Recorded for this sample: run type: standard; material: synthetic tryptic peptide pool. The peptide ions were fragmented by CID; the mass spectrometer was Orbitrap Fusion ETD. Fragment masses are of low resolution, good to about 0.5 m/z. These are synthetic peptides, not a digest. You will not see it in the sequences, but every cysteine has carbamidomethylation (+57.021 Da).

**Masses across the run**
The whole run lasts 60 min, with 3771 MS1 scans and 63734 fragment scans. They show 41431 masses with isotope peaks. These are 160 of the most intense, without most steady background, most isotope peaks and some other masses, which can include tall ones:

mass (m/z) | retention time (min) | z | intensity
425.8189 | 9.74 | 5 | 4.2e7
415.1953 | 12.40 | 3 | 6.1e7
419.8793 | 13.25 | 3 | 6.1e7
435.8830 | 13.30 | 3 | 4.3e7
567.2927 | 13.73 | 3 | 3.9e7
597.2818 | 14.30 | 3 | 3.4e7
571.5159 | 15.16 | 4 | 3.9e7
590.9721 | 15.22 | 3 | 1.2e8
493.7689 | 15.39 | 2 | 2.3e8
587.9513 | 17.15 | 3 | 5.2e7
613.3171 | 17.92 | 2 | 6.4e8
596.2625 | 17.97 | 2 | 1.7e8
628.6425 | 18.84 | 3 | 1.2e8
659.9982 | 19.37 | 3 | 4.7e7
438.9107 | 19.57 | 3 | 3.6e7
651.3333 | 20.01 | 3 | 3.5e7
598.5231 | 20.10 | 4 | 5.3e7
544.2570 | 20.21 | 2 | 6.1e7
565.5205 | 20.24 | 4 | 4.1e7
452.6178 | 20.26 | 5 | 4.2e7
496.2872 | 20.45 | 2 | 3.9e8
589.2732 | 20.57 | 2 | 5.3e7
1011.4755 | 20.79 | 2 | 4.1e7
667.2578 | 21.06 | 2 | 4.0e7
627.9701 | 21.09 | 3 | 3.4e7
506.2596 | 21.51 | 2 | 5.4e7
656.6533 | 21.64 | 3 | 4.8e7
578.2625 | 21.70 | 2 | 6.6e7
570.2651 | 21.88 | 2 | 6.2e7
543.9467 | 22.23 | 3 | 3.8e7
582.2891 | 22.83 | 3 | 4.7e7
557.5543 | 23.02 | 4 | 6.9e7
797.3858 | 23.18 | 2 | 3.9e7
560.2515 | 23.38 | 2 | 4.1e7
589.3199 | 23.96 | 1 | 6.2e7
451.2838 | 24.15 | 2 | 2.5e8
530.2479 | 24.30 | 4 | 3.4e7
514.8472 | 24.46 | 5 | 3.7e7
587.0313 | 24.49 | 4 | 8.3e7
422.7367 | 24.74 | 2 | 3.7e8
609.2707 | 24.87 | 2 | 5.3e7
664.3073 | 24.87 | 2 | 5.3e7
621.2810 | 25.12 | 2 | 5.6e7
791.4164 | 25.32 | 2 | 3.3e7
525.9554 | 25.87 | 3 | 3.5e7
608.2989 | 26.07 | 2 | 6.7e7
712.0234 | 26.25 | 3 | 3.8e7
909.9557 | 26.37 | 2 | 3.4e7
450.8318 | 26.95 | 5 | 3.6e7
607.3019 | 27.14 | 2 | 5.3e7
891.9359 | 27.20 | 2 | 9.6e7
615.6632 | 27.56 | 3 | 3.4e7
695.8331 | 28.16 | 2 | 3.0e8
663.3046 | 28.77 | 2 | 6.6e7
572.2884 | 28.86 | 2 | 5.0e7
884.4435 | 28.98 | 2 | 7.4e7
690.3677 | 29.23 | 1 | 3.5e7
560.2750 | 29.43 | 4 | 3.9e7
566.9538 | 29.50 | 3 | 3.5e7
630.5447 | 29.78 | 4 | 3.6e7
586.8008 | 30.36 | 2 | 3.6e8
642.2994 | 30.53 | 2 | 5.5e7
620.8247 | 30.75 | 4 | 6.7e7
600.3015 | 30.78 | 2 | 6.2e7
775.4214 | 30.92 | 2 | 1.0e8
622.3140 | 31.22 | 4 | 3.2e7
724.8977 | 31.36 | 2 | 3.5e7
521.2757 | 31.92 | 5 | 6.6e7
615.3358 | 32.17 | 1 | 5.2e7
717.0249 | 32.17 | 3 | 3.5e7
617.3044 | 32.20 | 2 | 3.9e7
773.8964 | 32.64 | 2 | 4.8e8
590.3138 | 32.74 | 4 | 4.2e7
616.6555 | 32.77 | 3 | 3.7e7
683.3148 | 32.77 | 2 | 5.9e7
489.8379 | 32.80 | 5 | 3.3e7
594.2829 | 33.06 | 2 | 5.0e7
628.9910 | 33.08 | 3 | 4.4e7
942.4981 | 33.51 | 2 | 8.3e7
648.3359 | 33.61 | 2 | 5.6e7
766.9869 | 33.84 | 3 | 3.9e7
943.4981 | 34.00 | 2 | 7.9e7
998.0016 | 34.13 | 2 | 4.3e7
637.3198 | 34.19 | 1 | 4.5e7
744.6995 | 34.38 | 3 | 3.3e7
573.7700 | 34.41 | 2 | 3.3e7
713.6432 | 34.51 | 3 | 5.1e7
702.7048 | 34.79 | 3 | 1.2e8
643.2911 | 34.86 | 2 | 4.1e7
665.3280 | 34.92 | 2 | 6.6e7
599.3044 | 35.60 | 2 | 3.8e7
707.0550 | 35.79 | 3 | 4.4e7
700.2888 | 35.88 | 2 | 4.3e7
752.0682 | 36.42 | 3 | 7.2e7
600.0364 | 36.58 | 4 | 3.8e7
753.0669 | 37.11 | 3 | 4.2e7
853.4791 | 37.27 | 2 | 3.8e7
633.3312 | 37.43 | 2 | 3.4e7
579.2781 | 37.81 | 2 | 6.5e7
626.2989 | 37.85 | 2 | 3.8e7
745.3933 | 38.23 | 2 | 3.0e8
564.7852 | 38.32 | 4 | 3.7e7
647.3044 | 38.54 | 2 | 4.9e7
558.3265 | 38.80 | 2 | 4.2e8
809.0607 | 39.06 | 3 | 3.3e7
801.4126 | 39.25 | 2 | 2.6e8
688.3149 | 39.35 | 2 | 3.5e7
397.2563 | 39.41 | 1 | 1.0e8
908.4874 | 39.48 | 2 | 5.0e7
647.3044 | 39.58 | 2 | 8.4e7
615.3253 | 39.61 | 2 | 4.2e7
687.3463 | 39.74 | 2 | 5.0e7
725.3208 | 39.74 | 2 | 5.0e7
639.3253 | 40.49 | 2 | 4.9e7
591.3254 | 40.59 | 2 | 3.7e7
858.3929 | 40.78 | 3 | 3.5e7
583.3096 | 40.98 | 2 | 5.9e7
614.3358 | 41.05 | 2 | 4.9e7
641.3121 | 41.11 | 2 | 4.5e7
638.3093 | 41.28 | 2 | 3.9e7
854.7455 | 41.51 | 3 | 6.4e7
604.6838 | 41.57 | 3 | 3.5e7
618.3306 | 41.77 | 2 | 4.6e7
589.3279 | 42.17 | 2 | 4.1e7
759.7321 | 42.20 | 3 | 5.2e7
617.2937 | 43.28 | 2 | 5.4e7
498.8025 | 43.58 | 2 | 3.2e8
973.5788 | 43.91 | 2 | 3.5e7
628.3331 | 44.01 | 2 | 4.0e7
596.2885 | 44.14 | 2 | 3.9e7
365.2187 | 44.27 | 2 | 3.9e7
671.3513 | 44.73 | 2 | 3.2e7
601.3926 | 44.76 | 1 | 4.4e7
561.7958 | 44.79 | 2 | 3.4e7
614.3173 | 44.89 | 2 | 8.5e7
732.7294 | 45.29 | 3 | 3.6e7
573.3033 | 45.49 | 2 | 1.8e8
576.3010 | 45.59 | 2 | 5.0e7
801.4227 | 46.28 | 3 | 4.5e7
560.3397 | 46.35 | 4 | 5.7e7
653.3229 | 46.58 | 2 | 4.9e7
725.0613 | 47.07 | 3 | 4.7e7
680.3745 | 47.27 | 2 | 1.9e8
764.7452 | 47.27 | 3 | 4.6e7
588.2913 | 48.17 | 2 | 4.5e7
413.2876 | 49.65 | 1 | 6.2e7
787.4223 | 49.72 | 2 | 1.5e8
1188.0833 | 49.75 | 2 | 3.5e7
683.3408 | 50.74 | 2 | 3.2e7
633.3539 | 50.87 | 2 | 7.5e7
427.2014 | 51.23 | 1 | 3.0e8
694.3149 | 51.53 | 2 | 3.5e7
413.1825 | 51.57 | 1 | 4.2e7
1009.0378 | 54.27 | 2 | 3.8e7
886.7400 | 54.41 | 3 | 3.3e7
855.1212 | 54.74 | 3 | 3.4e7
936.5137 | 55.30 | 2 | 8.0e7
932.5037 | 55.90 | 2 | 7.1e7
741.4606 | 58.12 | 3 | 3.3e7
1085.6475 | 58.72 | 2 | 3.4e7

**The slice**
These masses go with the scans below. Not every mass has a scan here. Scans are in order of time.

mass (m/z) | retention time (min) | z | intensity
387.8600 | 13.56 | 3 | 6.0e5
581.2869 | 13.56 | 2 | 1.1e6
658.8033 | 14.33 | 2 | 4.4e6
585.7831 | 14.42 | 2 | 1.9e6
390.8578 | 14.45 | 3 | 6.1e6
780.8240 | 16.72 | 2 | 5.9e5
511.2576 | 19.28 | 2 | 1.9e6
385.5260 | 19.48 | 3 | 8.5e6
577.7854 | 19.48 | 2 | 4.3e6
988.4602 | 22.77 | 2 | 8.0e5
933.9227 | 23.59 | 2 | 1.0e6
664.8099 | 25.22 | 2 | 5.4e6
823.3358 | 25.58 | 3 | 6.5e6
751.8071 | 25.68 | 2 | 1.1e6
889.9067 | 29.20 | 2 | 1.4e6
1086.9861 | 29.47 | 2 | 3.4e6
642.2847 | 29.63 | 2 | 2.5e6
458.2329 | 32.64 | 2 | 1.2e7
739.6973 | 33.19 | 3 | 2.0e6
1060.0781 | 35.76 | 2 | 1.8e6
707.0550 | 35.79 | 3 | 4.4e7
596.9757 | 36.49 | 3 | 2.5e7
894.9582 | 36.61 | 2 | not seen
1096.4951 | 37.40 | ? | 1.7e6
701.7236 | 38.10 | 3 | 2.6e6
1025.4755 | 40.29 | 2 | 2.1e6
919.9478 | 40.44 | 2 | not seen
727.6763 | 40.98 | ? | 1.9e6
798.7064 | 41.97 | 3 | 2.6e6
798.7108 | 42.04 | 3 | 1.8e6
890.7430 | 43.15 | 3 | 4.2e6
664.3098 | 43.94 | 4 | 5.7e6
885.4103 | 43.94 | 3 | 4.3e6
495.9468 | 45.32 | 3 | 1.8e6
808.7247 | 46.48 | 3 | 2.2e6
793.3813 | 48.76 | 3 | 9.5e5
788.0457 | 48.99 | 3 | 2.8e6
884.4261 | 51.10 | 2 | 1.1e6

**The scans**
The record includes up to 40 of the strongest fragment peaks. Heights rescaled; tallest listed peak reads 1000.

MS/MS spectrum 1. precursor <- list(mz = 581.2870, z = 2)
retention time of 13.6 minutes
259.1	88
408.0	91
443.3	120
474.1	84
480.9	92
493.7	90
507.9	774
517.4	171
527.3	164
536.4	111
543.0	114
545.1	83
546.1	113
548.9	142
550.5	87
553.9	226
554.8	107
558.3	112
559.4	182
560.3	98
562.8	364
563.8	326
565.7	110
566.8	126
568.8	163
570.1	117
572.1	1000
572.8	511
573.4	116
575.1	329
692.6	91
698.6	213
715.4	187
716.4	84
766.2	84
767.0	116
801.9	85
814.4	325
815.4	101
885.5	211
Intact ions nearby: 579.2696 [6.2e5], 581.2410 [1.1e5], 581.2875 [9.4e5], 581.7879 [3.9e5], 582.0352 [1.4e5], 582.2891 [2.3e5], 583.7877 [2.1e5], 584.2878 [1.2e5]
Call: AHQAHAVVAEE (high)
Annotation:
259.1  y2-H2O
408.0  b4 or b8²⁺
507.9  b10²⁺
527.3  b5-H2O
545.1  b5
546.1  y5 or y10²⁺
572.1  prec-H2O²⁺
715.4  b7
716.4  b7+i
814.4  b8
815.4  b8+i
885.5  b9

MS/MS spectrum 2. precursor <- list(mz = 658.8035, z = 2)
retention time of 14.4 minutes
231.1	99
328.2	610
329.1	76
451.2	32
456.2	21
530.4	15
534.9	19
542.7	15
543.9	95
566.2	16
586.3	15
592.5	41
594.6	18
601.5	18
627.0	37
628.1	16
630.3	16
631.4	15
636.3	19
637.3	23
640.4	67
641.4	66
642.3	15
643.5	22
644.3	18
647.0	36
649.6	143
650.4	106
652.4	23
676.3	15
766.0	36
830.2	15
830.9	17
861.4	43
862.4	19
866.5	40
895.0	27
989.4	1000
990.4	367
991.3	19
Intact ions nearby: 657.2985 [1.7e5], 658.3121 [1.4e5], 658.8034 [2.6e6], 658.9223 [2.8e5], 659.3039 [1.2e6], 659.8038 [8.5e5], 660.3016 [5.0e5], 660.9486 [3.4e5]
Call: GAGAGHPGAGGAQPPD (high)
Annotation:
231.1  y2
328.2  y3
451.2  b6
456.2  y4
543.9  b14²⁺
592.5  b15²⁺
649.6  prec-H2O²⁺
676.3  b9
861.4  b12
862.4  b12+i
866.5  y10
989.4  b13
990.4  b13+i

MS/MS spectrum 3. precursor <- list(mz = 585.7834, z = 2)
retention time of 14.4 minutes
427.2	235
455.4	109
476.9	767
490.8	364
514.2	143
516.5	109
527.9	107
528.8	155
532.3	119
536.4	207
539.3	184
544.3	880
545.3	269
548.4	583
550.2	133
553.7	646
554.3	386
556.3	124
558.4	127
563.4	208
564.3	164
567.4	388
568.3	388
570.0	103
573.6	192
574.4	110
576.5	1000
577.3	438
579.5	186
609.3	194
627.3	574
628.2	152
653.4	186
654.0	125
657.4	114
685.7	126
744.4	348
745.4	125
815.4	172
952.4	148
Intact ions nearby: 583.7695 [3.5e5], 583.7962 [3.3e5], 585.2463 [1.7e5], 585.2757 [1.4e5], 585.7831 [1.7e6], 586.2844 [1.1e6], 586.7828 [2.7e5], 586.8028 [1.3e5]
Call: AM[Oxidation]HASLPGKADG (high)
Annotation:
427.2  b4
455.4  b9²⁺
476.9  y10²⁺
490.8  b10²⁺
514.2  b5
544.3  y6
545.3  y6+i
548.4  b11²⁺
576.5  prec-H2O²⁺
609.3  b6-H2O
627.3  b6
628.2  b6+i
657.4  y7
744.4  y8
745.4  y8+i
815.4  y9
952.4  y10

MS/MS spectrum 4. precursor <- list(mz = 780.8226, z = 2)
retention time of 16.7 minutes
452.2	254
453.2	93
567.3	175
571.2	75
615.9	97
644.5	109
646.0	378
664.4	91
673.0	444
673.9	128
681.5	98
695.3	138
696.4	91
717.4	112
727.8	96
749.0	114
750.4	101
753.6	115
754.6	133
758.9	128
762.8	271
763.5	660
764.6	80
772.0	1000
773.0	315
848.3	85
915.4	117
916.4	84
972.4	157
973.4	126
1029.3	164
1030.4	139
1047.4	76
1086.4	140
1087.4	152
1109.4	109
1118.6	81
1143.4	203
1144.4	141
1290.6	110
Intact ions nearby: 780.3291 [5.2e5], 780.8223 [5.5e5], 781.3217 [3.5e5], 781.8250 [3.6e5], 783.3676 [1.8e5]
Call: TDGGSGGGGGYQDGGYR (high)
Annotation:
452.2  y4
453.2  y4+i
567.3  y5
571.2  b8-H2O
615.9  y13²⁺
644.5  y14²⁺
673.0  y15²⁺
695.3  y6
772.0  prec-H2O²⁺
848.3  b11-H2O
915.4  y8
916.4  y8+i
972.4  y9
1029.3  y10
1086.4  y11
1109.4  b13
1143.4  y12
1144.4  y12+i

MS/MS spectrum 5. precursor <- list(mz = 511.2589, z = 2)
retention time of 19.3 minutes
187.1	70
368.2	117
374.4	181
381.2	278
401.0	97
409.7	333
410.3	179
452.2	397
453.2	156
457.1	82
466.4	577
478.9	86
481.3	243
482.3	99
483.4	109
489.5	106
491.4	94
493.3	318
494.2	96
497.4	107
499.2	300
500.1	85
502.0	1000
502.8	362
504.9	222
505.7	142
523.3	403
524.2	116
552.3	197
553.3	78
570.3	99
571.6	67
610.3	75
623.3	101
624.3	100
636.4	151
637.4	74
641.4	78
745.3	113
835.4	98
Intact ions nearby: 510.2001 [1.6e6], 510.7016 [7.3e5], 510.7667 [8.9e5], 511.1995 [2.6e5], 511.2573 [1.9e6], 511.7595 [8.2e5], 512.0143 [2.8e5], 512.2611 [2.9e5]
Call: EANALAAGHPA (high)
Annotation:
187.1  y2
368.2  b4-H2O
381.2  y4
452.2  y5
453.2  y5+i
481.3  b5-H2O
482.3  b5-H2O+i
499.2  b5
500.1  b5+i
502.0  prec-H2O²⁺
523.3  y6
524.2  y6+i
552.3  b6-H2O
570.3  b6
623.3  b7-H2O
636.4  y7
637.4  y7+i
641.4  b7
835.4  b9

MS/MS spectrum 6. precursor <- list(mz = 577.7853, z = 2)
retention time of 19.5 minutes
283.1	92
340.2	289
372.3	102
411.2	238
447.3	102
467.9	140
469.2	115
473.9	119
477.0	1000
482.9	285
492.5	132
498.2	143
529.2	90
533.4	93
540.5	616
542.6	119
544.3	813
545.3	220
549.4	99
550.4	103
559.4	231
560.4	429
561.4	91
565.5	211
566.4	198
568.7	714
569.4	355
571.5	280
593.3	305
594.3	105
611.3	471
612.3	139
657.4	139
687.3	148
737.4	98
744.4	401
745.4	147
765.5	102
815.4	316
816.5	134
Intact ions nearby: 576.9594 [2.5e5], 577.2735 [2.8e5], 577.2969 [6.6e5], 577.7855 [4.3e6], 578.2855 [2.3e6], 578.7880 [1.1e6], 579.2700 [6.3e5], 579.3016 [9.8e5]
Against scan 3, this peptide measures about 16.00 Da lighter. Shared peaks include that scan's y6, y7, y8, y9 and y10²⁺. Shifted by that mass, divided by the ion's charge: scan 3's b4 to 411.2, b5 to 498.2, b6 to 611.3, b11²⁺ to 540.5.
Call: AMHASLPGKADG (high)
Annotation:
340.2  b3
411.2  b4
447.3  y5
477.0  y10²⁺
498.2  b5
540.5  b11²⁺
544.3  y6
545.3  y6+i
568.7  prec-H2O²⁺
593.3  b6-H2O
594.3  b6-H2O+i
611.3  b6
612.3  b6+i
657.4  y7
737.4  a8
744.4  y8
745.4  y8+i
765.5  b8
815.4  y9
816.5  y9+i

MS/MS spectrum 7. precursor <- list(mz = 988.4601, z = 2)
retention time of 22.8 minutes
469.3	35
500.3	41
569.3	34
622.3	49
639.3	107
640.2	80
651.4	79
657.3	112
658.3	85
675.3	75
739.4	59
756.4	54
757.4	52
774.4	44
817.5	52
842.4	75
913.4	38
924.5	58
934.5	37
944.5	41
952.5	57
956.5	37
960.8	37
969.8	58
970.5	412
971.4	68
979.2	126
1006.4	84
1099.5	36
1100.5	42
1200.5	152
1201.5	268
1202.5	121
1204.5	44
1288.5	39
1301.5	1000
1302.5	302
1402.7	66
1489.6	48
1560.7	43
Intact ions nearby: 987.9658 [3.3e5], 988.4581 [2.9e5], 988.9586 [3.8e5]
Call: TNTVASTPPTPTCEDAASR (fairly high)
Annotation:
469.3  b5-H2O
651.4  y12²⁺
657.3  b7-H2O
675.3  b7
952.5  b10-H2O
970.5  b10
971.4  b10+i
979.2  prec-H2O²⁺
1006.4  y9
1204.5  y11
1301.5  y12
1302.5  y12+i
1402.7  y13
1489.6  y14
1560.7  y15

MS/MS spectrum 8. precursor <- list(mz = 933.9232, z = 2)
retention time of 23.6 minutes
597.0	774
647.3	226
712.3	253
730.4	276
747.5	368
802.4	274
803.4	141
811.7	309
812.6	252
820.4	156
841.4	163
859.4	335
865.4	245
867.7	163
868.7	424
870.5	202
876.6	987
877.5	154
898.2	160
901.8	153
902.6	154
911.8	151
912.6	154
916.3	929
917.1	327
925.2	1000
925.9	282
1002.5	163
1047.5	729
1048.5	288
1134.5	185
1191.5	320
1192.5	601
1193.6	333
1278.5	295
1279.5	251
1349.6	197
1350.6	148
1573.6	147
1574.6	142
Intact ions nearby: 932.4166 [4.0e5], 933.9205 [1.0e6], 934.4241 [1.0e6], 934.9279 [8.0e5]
Call: DEESVDGNRPSSAASAFK (fairly high)
Annotation:
597.0  y12²⁺
647.3  a6
747.5  y15²⁺
865.4  y9
876.6  y17²⁺
925.2  prec-H2O²⁺
1002.5  b9
1192.5  y12
1193.6  y12+i
1573.6  b16
1574.6  b16+i

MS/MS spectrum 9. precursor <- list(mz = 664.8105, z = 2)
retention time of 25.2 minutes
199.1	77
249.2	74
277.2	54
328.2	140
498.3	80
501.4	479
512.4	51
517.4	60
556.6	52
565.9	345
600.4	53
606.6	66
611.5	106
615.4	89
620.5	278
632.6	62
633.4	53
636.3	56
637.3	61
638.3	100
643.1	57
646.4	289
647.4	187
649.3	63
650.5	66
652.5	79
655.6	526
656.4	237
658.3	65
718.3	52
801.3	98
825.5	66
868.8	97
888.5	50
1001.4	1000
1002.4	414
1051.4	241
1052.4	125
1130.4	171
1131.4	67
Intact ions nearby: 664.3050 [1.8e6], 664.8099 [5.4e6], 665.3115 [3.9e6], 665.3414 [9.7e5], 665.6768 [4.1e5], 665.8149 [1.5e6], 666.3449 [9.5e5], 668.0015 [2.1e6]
Call: VVEPGEQEHSFA (high)
Annotation:
199.1  b2
328.2  b3
501.4  y9²⁺
565.9  y10²⁺
611.5  b11-H2O²⁺ or b6
615.4  y11²⁺
620.5  b11²⁺
655.6  prec-H2O²⁺
718.3  y6
1001.4  y9
1002.4  y9+i
1130.4  y10
1131.4  y10+i

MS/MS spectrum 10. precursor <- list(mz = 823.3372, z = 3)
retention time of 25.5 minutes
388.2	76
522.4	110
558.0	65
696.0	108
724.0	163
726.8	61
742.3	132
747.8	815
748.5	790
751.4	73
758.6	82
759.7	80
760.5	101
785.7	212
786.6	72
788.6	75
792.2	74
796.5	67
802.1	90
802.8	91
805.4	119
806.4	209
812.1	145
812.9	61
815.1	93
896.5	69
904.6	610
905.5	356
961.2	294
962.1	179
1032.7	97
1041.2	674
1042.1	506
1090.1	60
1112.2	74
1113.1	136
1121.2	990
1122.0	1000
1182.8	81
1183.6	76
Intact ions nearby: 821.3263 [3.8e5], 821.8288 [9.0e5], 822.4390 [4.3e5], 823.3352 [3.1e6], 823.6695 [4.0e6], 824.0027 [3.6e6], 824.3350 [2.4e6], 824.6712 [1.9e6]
Call: NLCCLCEQM[Oxidation]EASCQHADVAR (high)
Annotation:
388.2  b3
522.4  y9²⁺
558.0  y10²⁺
696.0  y12²⁺
747.8  y18³⁺ or b12-H2O²⁺
785.7  y19³⁺
796.5  y7
904.6  y15²⁺
961.2  y16²⁺
1041.2  y17²⁺
1121.2  y18²⁺

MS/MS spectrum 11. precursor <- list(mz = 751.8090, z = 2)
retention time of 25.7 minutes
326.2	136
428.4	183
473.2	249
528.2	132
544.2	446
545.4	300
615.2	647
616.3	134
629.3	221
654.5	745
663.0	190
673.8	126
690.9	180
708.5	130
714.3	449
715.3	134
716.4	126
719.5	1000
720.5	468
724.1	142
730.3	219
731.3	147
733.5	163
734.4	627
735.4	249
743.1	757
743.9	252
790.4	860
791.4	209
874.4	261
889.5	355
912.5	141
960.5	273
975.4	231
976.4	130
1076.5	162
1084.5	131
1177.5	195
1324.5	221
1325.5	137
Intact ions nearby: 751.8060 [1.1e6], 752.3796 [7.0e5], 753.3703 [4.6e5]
Call: RISDDDTATSDFC (fairly high)
Annotation:
326.2  y2
528.2  y4
629.3  y5
663.0  b12²⁺
743.1  prec-H2O²⁺
874.4  b8
975.4  b9
976.4  b9+i
1177.5  b11
1324.5  b12
1325.5  b12+i

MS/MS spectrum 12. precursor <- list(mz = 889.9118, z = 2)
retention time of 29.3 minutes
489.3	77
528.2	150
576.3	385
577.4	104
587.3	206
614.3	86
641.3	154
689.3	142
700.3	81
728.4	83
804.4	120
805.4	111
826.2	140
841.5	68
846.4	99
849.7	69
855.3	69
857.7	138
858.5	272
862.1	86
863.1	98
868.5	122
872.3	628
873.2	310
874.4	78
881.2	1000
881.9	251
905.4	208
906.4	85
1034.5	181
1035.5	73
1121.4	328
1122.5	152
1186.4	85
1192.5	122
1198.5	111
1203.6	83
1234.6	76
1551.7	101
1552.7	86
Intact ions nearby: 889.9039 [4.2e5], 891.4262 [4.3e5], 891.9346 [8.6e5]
Call: QVSDDLSETDISNEAR (fairly high)
Annotation:
489.3  y4
528.2  b5-NH3
576.3  y5
577.4  y5+i
641.3  b6-NH3
689.3  y6
728.4  b7-NH3
804.4  y7
846.4  a8
874.4  b8
881.2  prec-H2O²⁺
905.4  y8
906.4  y8+i
1034.5  y9
1035.5  y9+i
1121.4  y10
1122.5  y10+i
1186.4  b11-NH3
1203.6  b11
1234.6  y11
1551.7  y14
1552.7  y14+i

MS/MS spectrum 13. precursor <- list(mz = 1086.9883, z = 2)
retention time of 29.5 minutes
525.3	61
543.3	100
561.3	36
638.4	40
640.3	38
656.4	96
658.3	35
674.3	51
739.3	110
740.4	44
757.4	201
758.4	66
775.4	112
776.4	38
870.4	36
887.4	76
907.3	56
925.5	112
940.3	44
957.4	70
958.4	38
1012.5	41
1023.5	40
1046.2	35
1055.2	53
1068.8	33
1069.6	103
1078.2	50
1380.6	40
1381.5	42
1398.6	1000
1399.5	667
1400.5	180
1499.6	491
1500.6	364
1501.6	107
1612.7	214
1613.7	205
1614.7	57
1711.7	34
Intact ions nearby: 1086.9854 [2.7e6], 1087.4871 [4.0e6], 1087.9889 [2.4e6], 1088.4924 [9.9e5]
Call: SSDATVLTPNTESSCDLM[Oxidation]TK (fairly high)
Annotation:
543.3  b6-H2O
561.3  b6
656.4  b7-H2O
674.3  b7
757.4  b8-H2O
758.4  b8-H2O+i
775.4  b8
776.4  b8+i
870.4  y7
940.3  y8-NH3
957.4  y8
958.4  y8+i
1069.6  b11-H2O
1078.2  prec-H2O²⁺
1380.6  y12-H2O
1381.5  y12-NH3
1398.6  y12
1399.5  y12+i
1499.6  y13
1500.6  y13+i
1612.7  y14
1613.7  y14+i
1711.7  y15

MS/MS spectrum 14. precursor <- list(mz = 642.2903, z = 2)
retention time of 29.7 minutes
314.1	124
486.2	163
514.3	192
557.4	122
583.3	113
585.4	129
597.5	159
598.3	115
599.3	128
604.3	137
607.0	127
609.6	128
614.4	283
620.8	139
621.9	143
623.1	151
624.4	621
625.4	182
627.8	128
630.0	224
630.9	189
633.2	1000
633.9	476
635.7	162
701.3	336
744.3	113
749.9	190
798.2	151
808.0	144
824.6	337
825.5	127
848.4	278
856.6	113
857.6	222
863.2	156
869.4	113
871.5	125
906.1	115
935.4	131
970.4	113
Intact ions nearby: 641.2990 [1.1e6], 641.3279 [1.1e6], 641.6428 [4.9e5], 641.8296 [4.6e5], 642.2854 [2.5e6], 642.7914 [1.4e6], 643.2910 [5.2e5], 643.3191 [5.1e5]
Call: GGFSSFSQATHSA (high)
Annotation:
314.1  y3
486.2  y5
583.3  b6
585.4  y11²⁺
633.2  prec-H2O²⁺
701.3  y7
798.2  b8
848.4  y8
869.4  b9
935.4  y9
970.4  b10

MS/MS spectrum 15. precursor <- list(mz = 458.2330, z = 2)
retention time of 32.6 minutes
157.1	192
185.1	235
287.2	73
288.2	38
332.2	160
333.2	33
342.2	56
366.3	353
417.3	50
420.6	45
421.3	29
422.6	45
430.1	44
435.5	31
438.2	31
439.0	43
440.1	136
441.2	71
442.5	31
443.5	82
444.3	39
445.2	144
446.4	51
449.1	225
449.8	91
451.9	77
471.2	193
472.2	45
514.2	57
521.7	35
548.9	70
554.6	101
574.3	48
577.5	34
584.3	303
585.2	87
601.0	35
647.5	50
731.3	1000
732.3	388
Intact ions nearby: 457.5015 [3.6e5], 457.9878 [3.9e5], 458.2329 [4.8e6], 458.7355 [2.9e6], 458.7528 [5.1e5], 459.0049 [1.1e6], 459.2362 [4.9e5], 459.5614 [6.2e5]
Call: ALFLEHEG (high)
Annotation:
157.1  a2
185.1  b2
332.2  b3
342.2  y3
366.3  y6²⁺
417.3  a4
445.2  b4
446.4  b4+i
449.1  prec-H2O²⁺
471.2  y4
472.2  y4+i
574.3  b5
584.3  y5
585.2  y5+i
731.3  y6
732.3  y6+i

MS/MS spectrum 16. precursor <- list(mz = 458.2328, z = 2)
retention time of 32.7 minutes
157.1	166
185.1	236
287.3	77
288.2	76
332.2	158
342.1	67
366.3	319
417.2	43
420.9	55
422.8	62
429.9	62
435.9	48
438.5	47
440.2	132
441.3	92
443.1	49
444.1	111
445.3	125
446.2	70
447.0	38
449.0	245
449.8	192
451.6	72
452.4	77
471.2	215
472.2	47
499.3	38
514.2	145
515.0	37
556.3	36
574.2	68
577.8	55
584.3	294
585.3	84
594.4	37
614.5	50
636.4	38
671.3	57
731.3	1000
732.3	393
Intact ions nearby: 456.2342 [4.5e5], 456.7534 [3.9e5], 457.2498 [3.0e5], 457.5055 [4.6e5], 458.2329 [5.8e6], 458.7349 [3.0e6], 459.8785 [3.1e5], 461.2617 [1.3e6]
Same precursor as scan 15 and at about the same time. Shared peaks include that scan's b3, b4, b5, y3, y4, y5, y6 and y6²⁺.
Call: ALFLEHEG (high)
Annotation:
157.1  a2
185.1  b2
332.2  b3
342.1  y3
366.3  y6²⁺
417.2  a4
422.8  y7²⁺
445.3  b4
449.0  prec-H2O²⁺
471.2  y4
472.2  y4+i
556.3  b5-H2O
574.2  b5
584.3  y5
585.3  y5+i
731.3  y6
732.3  y6+i

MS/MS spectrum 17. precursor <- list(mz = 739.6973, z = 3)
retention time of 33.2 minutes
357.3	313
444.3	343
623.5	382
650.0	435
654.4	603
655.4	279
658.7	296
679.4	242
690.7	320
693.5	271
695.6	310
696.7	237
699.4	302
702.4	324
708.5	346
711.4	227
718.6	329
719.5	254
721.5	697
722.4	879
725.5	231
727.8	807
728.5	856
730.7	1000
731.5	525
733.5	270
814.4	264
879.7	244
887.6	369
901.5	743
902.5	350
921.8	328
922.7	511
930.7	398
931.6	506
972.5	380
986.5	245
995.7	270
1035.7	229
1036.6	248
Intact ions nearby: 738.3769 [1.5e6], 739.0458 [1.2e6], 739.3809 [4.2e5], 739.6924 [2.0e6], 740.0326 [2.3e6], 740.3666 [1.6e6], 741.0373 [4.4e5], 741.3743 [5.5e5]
Call: DEKLNVSDENTASCPLSPIK (high)
Annotation:
357.3  y3
444.3  y4
623.5  b11²⁺
654.4  y6
655.4  y6+i
693.5  b13-H2O²⁺
699.4  b6
702.4  b13²⁺
814.4  y7
887.6  b16²⁺
901.5  y8 or b8
930.7  b17²⁺
972.5  y9

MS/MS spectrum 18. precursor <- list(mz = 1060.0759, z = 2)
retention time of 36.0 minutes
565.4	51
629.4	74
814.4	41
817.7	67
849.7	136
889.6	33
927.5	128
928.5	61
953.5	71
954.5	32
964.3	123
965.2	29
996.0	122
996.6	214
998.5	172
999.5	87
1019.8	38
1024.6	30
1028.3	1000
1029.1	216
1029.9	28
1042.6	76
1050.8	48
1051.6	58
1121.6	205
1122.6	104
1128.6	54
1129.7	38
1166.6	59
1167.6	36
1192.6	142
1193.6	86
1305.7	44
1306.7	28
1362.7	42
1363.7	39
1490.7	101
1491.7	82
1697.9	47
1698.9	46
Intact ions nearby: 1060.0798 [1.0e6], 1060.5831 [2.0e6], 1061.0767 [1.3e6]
Call: AGPPVPASHIAPAPVQPPM[Oxidation]IR (fairly high)
Annotation:
629.4  y5
814.4  b9
849.7  y16²⁺
927.5  b10
928.5  b10+i
953.5  y8
954.5  y8+i
996.0  y19²⁺
998.5  b11
999.5  b11+i
1024.6  y9
1121.6  y10
1122.6  y10+i
1166.6  b13
1167.6  b13+i
1192.6  y11
1193.6  y11+i
1305.7  y12
1306.7  y12+i
1362.7  b15
1363.7  b15+i
1490.7  b16
1491.7  b16+i
1697.9  y16
1698.9  y16+i

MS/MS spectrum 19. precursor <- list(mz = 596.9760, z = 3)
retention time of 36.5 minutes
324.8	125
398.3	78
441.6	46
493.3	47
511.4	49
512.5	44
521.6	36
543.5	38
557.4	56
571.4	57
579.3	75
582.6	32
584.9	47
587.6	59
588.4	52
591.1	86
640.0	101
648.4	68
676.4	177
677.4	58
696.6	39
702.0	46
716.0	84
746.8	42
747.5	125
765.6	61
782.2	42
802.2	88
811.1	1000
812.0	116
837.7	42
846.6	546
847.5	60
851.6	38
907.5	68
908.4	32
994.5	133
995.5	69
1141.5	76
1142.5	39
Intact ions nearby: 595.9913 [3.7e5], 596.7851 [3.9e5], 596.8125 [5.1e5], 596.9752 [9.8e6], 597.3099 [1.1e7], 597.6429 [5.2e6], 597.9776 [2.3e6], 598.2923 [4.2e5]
Call: PAGATIHFSCAPGYVLK (high)
Annotation:
324.8  b7²⁺
441.6  b9²⁺
493.3  b6-H2O
511.4  b6
557.4  b11²⁺
571.4  y10²⁺
579.3  y5
591.1  prec-H2O³⁺
640.0  y11²⁺
648.4  b7
676.4  y6
677.4  y6+i
696.6  y12²⁺
716.0  b14²⁺
747.5  y7
765.6  b15²⁺
802.2  y15-H2O²⁺
811.1  y15²⁺
846.6  y16²⁺
907.5  y8
908.4  y8+i
994.5  y9
995.5  y9+i
1141.5  y10
1142.5  y10+i

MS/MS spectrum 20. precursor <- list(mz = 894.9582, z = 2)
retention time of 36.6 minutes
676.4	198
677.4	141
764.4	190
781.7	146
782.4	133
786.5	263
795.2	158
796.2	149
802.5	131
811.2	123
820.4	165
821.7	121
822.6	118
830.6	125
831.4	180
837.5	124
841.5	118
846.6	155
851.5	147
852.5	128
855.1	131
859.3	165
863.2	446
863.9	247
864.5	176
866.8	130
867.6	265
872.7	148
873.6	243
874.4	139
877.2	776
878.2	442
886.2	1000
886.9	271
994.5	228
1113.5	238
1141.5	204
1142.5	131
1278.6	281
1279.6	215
Same neutral mass as scan 19, at another charge and at about the same time. Recurring here: scan 19's y6, y9, y10 and y16²⁺.
Call: PAGATIHFSCAPGYVLK (high)
Annotation:
676.4  y6
782.4  y14²⁺
846.6  y16²⁺
864.5  b9-H2O
886.2  prec-H2O²⁺
994.5  y9
1113.5  b11
1141.5  y10
1142.5  y10+i
1278.6  y11
1279.6  y11+i

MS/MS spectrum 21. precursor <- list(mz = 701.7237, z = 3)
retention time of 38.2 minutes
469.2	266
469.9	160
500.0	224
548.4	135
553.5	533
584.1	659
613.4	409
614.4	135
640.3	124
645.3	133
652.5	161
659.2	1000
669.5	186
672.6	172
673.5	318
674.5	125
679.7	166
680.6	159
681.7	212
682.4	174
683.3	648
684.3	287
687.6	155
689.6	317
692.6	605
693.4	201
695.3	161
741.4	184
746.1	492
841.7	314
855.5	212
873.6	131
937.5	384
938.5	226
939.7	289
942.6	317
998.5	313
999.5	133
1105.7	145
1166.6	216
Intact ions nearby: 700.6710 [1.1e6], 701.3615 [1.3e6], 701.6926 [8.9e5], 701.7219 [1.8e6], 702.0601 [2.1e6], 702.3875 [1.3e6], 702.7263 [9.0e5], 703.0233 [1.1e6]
Against scan 18, the neutral mass is about 15.99 Da lighter. Recurring here: that scan's b11 and b13. Shifted by that mass, divided by the ion's charge: that scan's y5 to 613.4, y8 to 937.5, y10 to 1105.7, y16²⁺ to 841.7.
Call: AGPPVPASHIAPAPVQPPMIR (fairly high)
Annotation:
469.2  y8²⁺
500.0  b11²⁺
548.4  b12²⁺
553.5  y10²⁺
584.1  b13²⁺
613.4  y5
614.4  y5+i
645.3  y12²⁺
659.2  y19³⁺
741.4  y6
746.1  b16²⁺
841.7  y16²⁺
937.5  y8
938.5  y8+i
939.7  y18²⁺
998.5  b11
999.5  b11+i
1105.7  y10
1166.6  b13

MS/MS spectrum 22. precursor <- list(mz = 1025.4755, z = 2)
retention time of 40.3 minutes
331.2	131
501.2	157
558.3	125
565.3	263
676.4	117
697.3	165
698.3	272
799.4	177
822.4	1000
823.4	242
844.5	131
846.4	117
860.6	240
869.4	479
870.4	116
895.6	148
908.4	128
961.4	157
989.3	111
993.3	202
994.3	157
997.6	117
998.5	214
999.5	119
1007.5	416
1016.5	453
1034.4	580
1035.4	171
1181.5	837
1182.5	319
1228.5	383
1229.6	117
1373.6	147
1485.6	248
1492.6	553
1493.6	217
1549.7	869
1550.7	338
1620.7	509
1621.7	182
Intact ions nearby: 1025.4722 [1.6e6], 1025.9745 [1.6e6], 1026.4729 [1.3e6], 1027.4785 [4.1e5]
Call: CAVVAGPDVFPDPCPGTYK (high)
Annotation:
331.2  b3
501.2  b5
558.3  b6
565.3  y5
698.3  y12²⁺
822.4  y7
823.4  y7+i
860.6  y16²⁺
869.4  b9
870.4  b9+i
998.5  b10-H2O
999.5  b10-H2O+i
1034.4  y9
1035.4  y9+i
1181.5  y10
1182.5  y10+i
1228.5  b12
1229.6  b12+i
1485.6  b14
1492.6  y13
1493.6  y13+i
1549.7  y14
1550.7  y14+i
1620.7  y15

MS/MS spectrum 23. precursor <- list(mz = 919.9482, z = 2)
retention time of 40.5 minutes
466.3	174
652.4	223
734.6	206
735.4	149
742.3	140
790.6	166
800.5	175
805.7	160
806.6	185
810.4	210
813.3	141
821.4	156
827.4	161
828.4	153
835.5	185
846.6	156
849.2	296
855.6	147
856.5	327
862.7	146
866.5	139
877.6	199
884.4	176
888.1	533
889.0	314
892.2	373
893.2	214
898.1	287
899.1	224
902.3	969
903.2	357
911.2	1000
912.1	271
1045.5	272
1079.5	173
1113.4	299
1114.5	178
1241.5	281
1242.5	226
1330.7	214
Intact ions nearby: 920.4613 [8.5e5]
Call: ELIEIQSDTGTWYQR (high)
Annotation:
466.3  y3
652.4  y4
742.3  y12²⁺
810.4  y6
813.3  b7
855.6  y14²⁺
911.2  prec-H2O²⁺
1113.4  y9
1114.5  y9+i
1241.5  y10
1242.5  y10+i

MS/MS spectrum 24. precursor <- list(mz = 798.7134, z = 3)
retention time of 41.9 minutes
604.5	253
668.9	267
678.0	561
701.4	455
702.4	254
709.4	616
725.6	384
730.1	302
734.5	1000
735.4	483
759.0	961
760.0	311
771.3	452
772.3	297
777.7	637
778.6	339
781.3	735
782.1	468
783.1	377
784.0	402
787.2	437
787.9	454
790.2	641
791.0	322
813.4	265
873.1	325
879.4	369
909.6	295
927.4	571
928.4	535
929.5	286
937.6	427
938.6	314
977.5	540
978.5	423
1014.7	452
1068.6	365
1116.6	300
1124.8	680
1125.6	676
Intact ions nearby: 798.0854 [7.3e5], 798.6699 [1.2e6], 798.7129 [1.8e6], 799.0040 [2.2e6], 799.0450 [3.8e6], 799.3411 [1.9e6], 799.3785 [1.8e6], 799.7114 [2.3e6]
Call: HQTPPM[Oxidation]IGEEAM[Oxidation]INYENFLK (high)
Annotation:
604.5  b11²⁺
668.9  b12-H2O²⁺
678.0  b12²⁺
734.5  b13²⁺
759.0  y12²⁺
813.4  y6
873.1  b15²⁺
927.4  y7
937.6  b16²⁺
1014.7  y17²⁺
1124.8  b19²⁺

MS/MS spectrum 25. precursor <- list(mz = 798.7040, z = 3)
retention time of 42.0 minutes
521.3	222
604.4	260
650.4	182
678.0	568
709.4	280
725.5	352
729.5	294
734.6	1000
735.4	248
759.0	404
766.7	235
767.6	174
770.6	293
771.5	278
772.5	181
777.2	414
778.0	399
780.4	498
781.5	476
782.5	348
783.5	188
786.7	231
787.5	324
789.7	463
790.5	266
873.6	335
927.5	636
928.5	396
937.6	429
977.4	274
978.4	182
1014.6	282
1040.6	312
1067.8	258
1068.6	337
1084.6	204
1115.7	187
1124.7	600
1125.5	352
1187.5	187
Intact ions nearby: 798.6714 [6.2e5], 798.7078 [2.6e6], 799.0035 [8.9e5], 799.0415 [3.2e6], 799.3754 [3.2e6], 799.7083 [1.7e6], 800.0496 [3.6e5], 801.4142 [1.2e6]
Same precursor as scan 24 and at about the same time. The peaks in common include scan 24's b11²⁺, b12²⁺, b13²⁺, b16²⁺, b19²⁺, y7, y12²⁺ and y17²⁺.
Call: HQTPPM[Oxidation]IGEEAM[Oxidation]INYENFLK (fairly high)
Annotation:
521.3  y4
604.4  b11²⁺
650.4  y5
678.0  b12²⁺
734.6  b13²⁺
759.0  y12²⁺
787.5  y13²⁺
927.5  y7
928.5  y7+i
937.6  b16²⁺
1014.6  y17²⁺
1040.6  y8
1067.8  b18²⁺
1115.7  b19-H2O²⁺
1124.7  b19²⁺
1187.5  y9

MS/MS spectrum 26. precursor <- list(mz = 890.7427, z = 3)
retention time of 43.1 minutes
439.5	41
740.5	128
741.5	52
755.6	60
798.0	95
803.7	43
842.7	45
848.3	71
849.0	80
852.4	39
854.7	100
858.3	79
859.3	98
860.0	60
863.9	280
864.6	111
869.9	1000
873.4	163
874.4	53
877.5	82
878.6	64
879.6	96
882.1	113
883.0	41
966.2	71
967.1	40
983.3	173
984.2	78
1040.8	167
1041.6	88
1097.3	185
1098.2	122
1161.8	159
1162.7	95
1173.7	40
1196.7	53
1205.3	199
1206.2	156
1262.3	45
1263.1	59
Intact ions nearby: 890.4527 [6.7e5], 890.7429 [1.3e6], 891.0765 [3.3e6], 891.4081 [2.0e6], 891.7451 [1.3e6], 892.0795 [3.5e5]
Call: M[Oxidation]NSELDYYEKFEEVHGILM[Oxidation]YK (fairly high)
Annotation:
439.5  y7²⁺
740.5  y6
741.5  y6+i
755.6  y12²⁺
852.4  b7-NH3
877.5  y7
966.2  b15²⁺
983.3  y15²⁺
1040.8  y16²⁺
1097.3  y17²⁺
1161.8  y18²⁺
1205.3  y19²⁺
1262.3  y20²⁺

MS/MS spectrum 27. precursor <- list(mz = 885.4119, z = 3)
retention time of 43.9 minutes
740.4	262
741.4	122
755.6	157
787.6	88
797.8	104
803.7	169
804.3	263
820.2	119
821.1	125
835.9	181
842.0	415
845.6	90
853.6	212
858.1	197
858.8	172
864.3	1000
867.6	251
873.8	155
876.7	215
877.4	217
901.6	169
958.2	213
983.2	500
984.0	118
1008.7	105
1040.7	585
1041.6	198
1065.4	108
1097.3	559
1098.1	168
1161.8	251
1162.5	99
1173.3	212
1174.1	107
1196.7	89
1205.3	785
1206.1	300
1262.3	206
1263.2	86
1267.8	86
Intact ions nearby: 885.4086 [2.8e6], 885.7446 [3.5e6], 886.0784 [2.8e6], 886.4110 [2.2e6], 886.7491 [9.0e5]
Relative to scan 26, this peptide measures about 15.99 Da lighter. Recurring here: scan 26's y7, y12²⁺, y15²⁺, y16²⁺, y17²⁺, y18²⁺, y19²⁺ and y20²⁺. Shifted by that mass, divided by the ion's charge: scan 26's b15²⁺ to 958.2.
Call: MNSELDYYEKFEEVHGILM[Oxidation]YK (high)
Annotation:
740.4  y6
741.4  y6+i
755.6  y12²⁺
820.2  y13²⁺
842.0  y20³⁺
877.4  y7
901.6  y14²⁺
958.2  b15²⁺
983.2  y15²⁺
1040.7  y16²⁺
1097.3  y17²⁺
1161.8  y18²⁺
1173.3  b19²⁺
1205.3  y19²⁺
1262.3  y20²⁺

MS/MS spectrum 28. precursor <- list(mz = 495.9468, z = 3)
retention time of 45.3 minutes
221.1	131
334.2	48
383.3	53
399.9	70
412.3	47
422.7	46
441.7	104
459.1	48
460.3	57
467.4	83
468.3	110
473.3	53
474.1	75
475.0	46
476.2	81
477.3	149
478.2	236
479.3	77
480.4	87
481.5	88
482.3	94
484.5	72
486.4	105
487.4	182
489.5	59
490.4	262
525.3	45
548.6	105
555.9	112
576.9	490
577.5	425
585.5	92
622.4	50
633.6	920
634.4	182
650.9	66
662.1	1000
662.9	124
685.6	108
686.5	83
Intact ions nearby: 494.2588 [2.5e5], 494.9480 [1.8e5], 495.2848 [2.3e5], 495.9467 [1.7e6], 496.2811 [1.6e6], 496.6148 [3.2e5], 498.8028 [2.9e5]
Call: YGLGILALCLHQK (high)
Annotation:
221.1  b2
334.2  b3
399.9  y6²⁺
412.3  y3
476.2  a5
481.5  b9²⁺
525.3  y4
548.6  y9²⁺
576.9  y10²⁺
633.6  y11²⁺
662.1  y12²⁺
685.6  y5

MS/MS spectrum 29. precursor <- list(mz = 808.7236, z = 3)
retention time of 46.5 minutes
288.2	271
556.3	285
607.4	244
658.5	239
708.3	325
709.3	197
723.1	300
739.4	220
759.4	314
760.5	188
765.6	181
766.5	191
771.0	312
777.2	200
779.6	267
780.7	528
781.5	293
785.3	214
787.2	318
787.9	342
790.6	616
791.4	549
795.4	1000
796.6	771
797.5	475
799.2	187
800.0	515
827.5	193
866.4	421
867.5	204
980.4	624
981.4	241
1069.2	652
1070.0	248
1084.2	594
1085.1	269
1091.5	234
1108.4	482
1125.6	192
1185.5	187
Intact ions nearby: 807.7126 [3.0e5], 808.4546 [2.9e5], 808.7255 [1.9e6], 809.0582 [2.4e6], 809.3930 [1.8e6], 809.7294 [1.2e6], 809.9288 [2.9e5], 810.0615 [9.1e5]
Call: EKPSPSMFGELLQNASTM[Oxidation]GDLR (fairly high)
Annotation:
288.2  y2
607.4  y5
708.3  y6
723.1  b13²⁺
739.4  b7-H2O
771.0  b14-H2O²⁺
795.4  y7
866.4  y8
867.5  y8+i
980.4  y9
981.4  y9+i
1069.2  b20²⁺
1084.2  y20²⁺
1091.5  y10-NH3
1108.4  y10
1125.6  b21²⁺

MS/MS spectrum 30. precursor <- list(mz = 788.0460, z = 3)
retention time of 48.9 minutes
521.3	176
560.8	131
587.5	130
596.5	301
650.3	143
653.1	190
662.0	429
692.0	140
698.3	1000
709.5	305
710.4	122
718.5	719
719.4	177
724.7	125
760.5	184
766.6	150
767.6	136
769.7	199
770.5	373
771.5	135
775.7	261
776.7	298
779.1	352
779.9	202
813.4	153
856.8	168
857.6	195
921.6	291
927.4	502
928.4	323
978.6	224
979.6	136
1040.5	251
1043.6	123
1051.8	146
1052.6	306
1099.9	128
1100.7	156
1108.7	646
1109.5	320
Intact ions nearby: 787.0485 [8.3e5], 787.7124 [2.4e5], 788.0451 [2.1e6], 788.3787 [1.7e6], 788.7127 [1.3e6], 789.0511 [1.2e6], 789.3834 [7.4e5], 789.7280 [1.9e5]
Relative to scan 25, this peptide measures about 31.97 Da lighter. Shared peaks include scan 25's y4, y5, y7 and y8. Moved by the same mass, divided by the ion's charge: that scan's b12²⁺ to 662.0, b13²⁺ to 718.5, b16²⁺ to 921.6, b19²⁺ to 1108.7.
Call: HQTPPMIGEEAMINYENFLK (high)
Annotation:
521.3  y4
560.8  b10²⁺
587.5  b11-H2O²⁺
596.5  b11²⁺
650.3  y5
662.0  b12²⁺
709.5  b13-H2O²⁺
718.5  b13²⁺
766.6  b14-H2O²⁺
775.7  b14²⁺
779.1  y13²⁺
813.4  y6
856.8  b15²⁺
921.6  b16²⁺
927.4  y7
928.4  y7+i
978.6  b17²⁺
1040.5  y8
1108.7  b19²⁺

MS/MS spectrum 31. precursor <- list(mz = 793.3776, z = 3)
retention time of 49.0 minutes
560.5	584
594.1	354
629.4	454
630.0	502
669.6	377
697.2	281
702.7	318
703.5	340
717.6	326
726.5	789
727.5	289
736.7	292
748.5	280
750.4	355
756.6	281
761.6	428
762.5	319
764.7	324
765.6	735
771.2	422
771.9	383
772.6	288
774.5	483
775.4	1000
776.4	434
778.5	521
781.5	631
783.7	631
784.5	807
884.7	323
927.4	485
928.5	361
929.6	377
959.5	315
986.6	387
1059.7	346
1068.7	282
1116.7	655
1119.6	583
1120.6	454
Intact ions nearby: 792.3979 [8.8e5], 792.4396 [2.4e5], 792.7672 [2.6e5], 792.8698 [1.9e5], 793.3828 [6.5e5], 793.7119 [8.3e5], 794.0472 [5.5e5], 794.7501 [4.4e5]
Against scan 25, this peptide measures about 15.98 Da lighter. The peaks in common include that scan's y7. Moved by the same mass, divided by the ion's charge: scan 25's b13²⁺ to 726.5, b16²⁺ to 929.6, b19²⁺ to 1116.7.
Call: HQTPPMIGEEAM[Oxidation]INYENFLK (fairly high) or HQTPPM[Oxidation]IGEEAMINYENFLK (very low)
Annotation for the leading candidate:
630.0  y10²⁺
726.5  b13²⁺
783.7  b14²⁺
927.4  y7
928.5  y7+i
929.6  b16²⁺
986.6  b17²⁺
1116.7  b19²⁺

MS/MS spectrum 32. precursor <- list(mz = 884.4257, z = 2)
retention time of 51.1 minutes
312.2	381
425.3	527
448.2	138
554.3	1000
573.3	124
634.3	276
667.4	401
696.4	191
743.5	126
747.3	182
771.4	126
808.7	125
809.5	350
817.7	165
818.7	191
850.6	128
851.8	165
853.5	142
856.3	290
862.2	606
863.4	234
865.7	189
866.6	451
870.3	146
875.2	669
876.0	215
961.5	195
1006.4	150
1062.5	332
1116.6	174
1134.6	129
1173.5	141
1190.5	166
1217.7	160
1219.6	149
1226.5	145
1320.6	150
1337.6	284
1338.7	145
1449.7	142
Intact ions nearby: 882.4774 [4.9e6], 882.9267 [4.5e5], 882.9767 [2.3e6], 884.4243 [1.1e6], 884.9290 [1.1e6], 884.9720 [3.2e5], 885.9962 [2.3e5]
Call: TTDIFQTVDLWEGKD (high)
Annotation:
448.2  y4
634.3  y5
747.3  y6
862.2  y7
863.4  y7+i
875.2  prec-H2O²⁺
961.5  y8
1062.5  y9
1116.6  b10-H2O
1134.6  b10
1173.5  y10-NH3
1190.5  y10
1320.6  b11
1337.6  y11
1338.7  y11+i
1449.7  b12

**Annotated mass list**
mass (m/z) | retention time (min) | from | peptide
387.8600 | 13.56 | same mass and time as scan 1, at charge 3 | AHQAHAVVAEE
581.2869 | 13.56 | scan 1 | AHQAHAVVAEE
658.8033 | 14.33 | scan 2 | GAGAGHPGAGGAQPPD
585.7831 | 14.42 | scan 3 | AM[Oxidation]HASLPGKADG
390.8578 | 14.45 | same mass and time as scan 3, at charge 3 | AM[Oxidation]HASLPGKADG
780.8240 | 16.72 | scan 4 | TDGGSGGGGGYQDGGYR
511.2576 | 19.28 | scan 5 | EANALAAGHPA
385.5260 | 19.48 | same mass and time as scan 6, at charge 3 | AMHASLPGKADG
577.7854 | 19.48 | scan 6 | AMHASLPGKADG
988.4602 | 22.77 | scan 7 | TNTVASTPPTPTCEDAASR
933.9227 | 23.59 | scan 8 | DEESVDGNRPSSAASAFK
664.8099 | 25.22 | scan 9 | VVEPGEQEHSFA
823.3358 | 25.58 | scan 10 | NLCCLCEQM[Oxidation]EASCQHADVAR
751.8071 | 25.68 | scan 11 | RISDDDTATSDFC
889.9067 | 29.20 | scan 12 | QVSDDLSETDISNEAR
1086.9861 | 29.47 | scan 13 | SSDATVLTPNTESSCDLM[Oxidation]TK
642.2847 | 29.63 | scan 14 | GGFSSFSQATHSA
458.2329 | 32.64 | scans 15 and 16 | ALFLEHEG
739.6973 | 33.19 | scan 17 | DEKLNVSDENTASCPLSPIK
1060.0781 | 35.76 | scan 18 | AGPPVPASHIAPAPVQPPM[Oxidation]IR
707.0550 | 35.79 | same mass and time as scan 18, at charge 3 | AGPPVPASHIAPAPVQPPM[Oxidation]IR
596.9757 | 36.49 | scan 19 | PAGATIHFSCAPGYVLK
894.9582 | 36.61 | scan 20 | PAGATIHFSCAPGYVLK
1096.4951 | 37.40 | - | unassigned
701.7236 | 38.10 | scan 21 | AGPPVPASHIAPAPVQPPMIR
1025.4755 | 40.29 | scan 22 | CAVVAGPDVFPDPCPGTYK
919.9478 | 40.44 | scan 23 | ELIEIQSDTGTWYQR
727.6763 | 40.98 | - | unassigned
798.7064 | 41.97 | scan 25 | HQTPPM[Oxidation]IGEEAM[Oxidation]INYENFLK
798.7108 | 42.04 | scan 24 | HQTPPM[Oxidation]IGEEAM[Oxidation]INYENFLK
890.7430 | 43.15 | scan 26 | M[Oxidation]NSELDYYEKFEEVHGILM[Oxidation]YK
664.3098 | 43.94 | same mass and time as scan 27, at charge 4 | MNSELDYYEKFEEVHGILM[Oxidation]YK
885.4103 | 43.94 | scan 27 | MNSELDYYEKFEEVHGILM[Oxidation]YK
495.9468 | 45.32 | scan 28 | YGLGILALCLHQK
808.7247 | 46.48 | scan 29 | EKPSPSMFGELLQNASTM[Oxidation]GDLR
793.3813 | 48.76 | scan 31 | HQTPPMIGEEAM[Oxidation]INYENFLK (site uncertain)
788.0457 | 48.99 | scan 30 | HQTPPMIGEEAMINYENFLK
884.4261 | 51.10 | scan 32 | TTDIFQTVDLWEGKD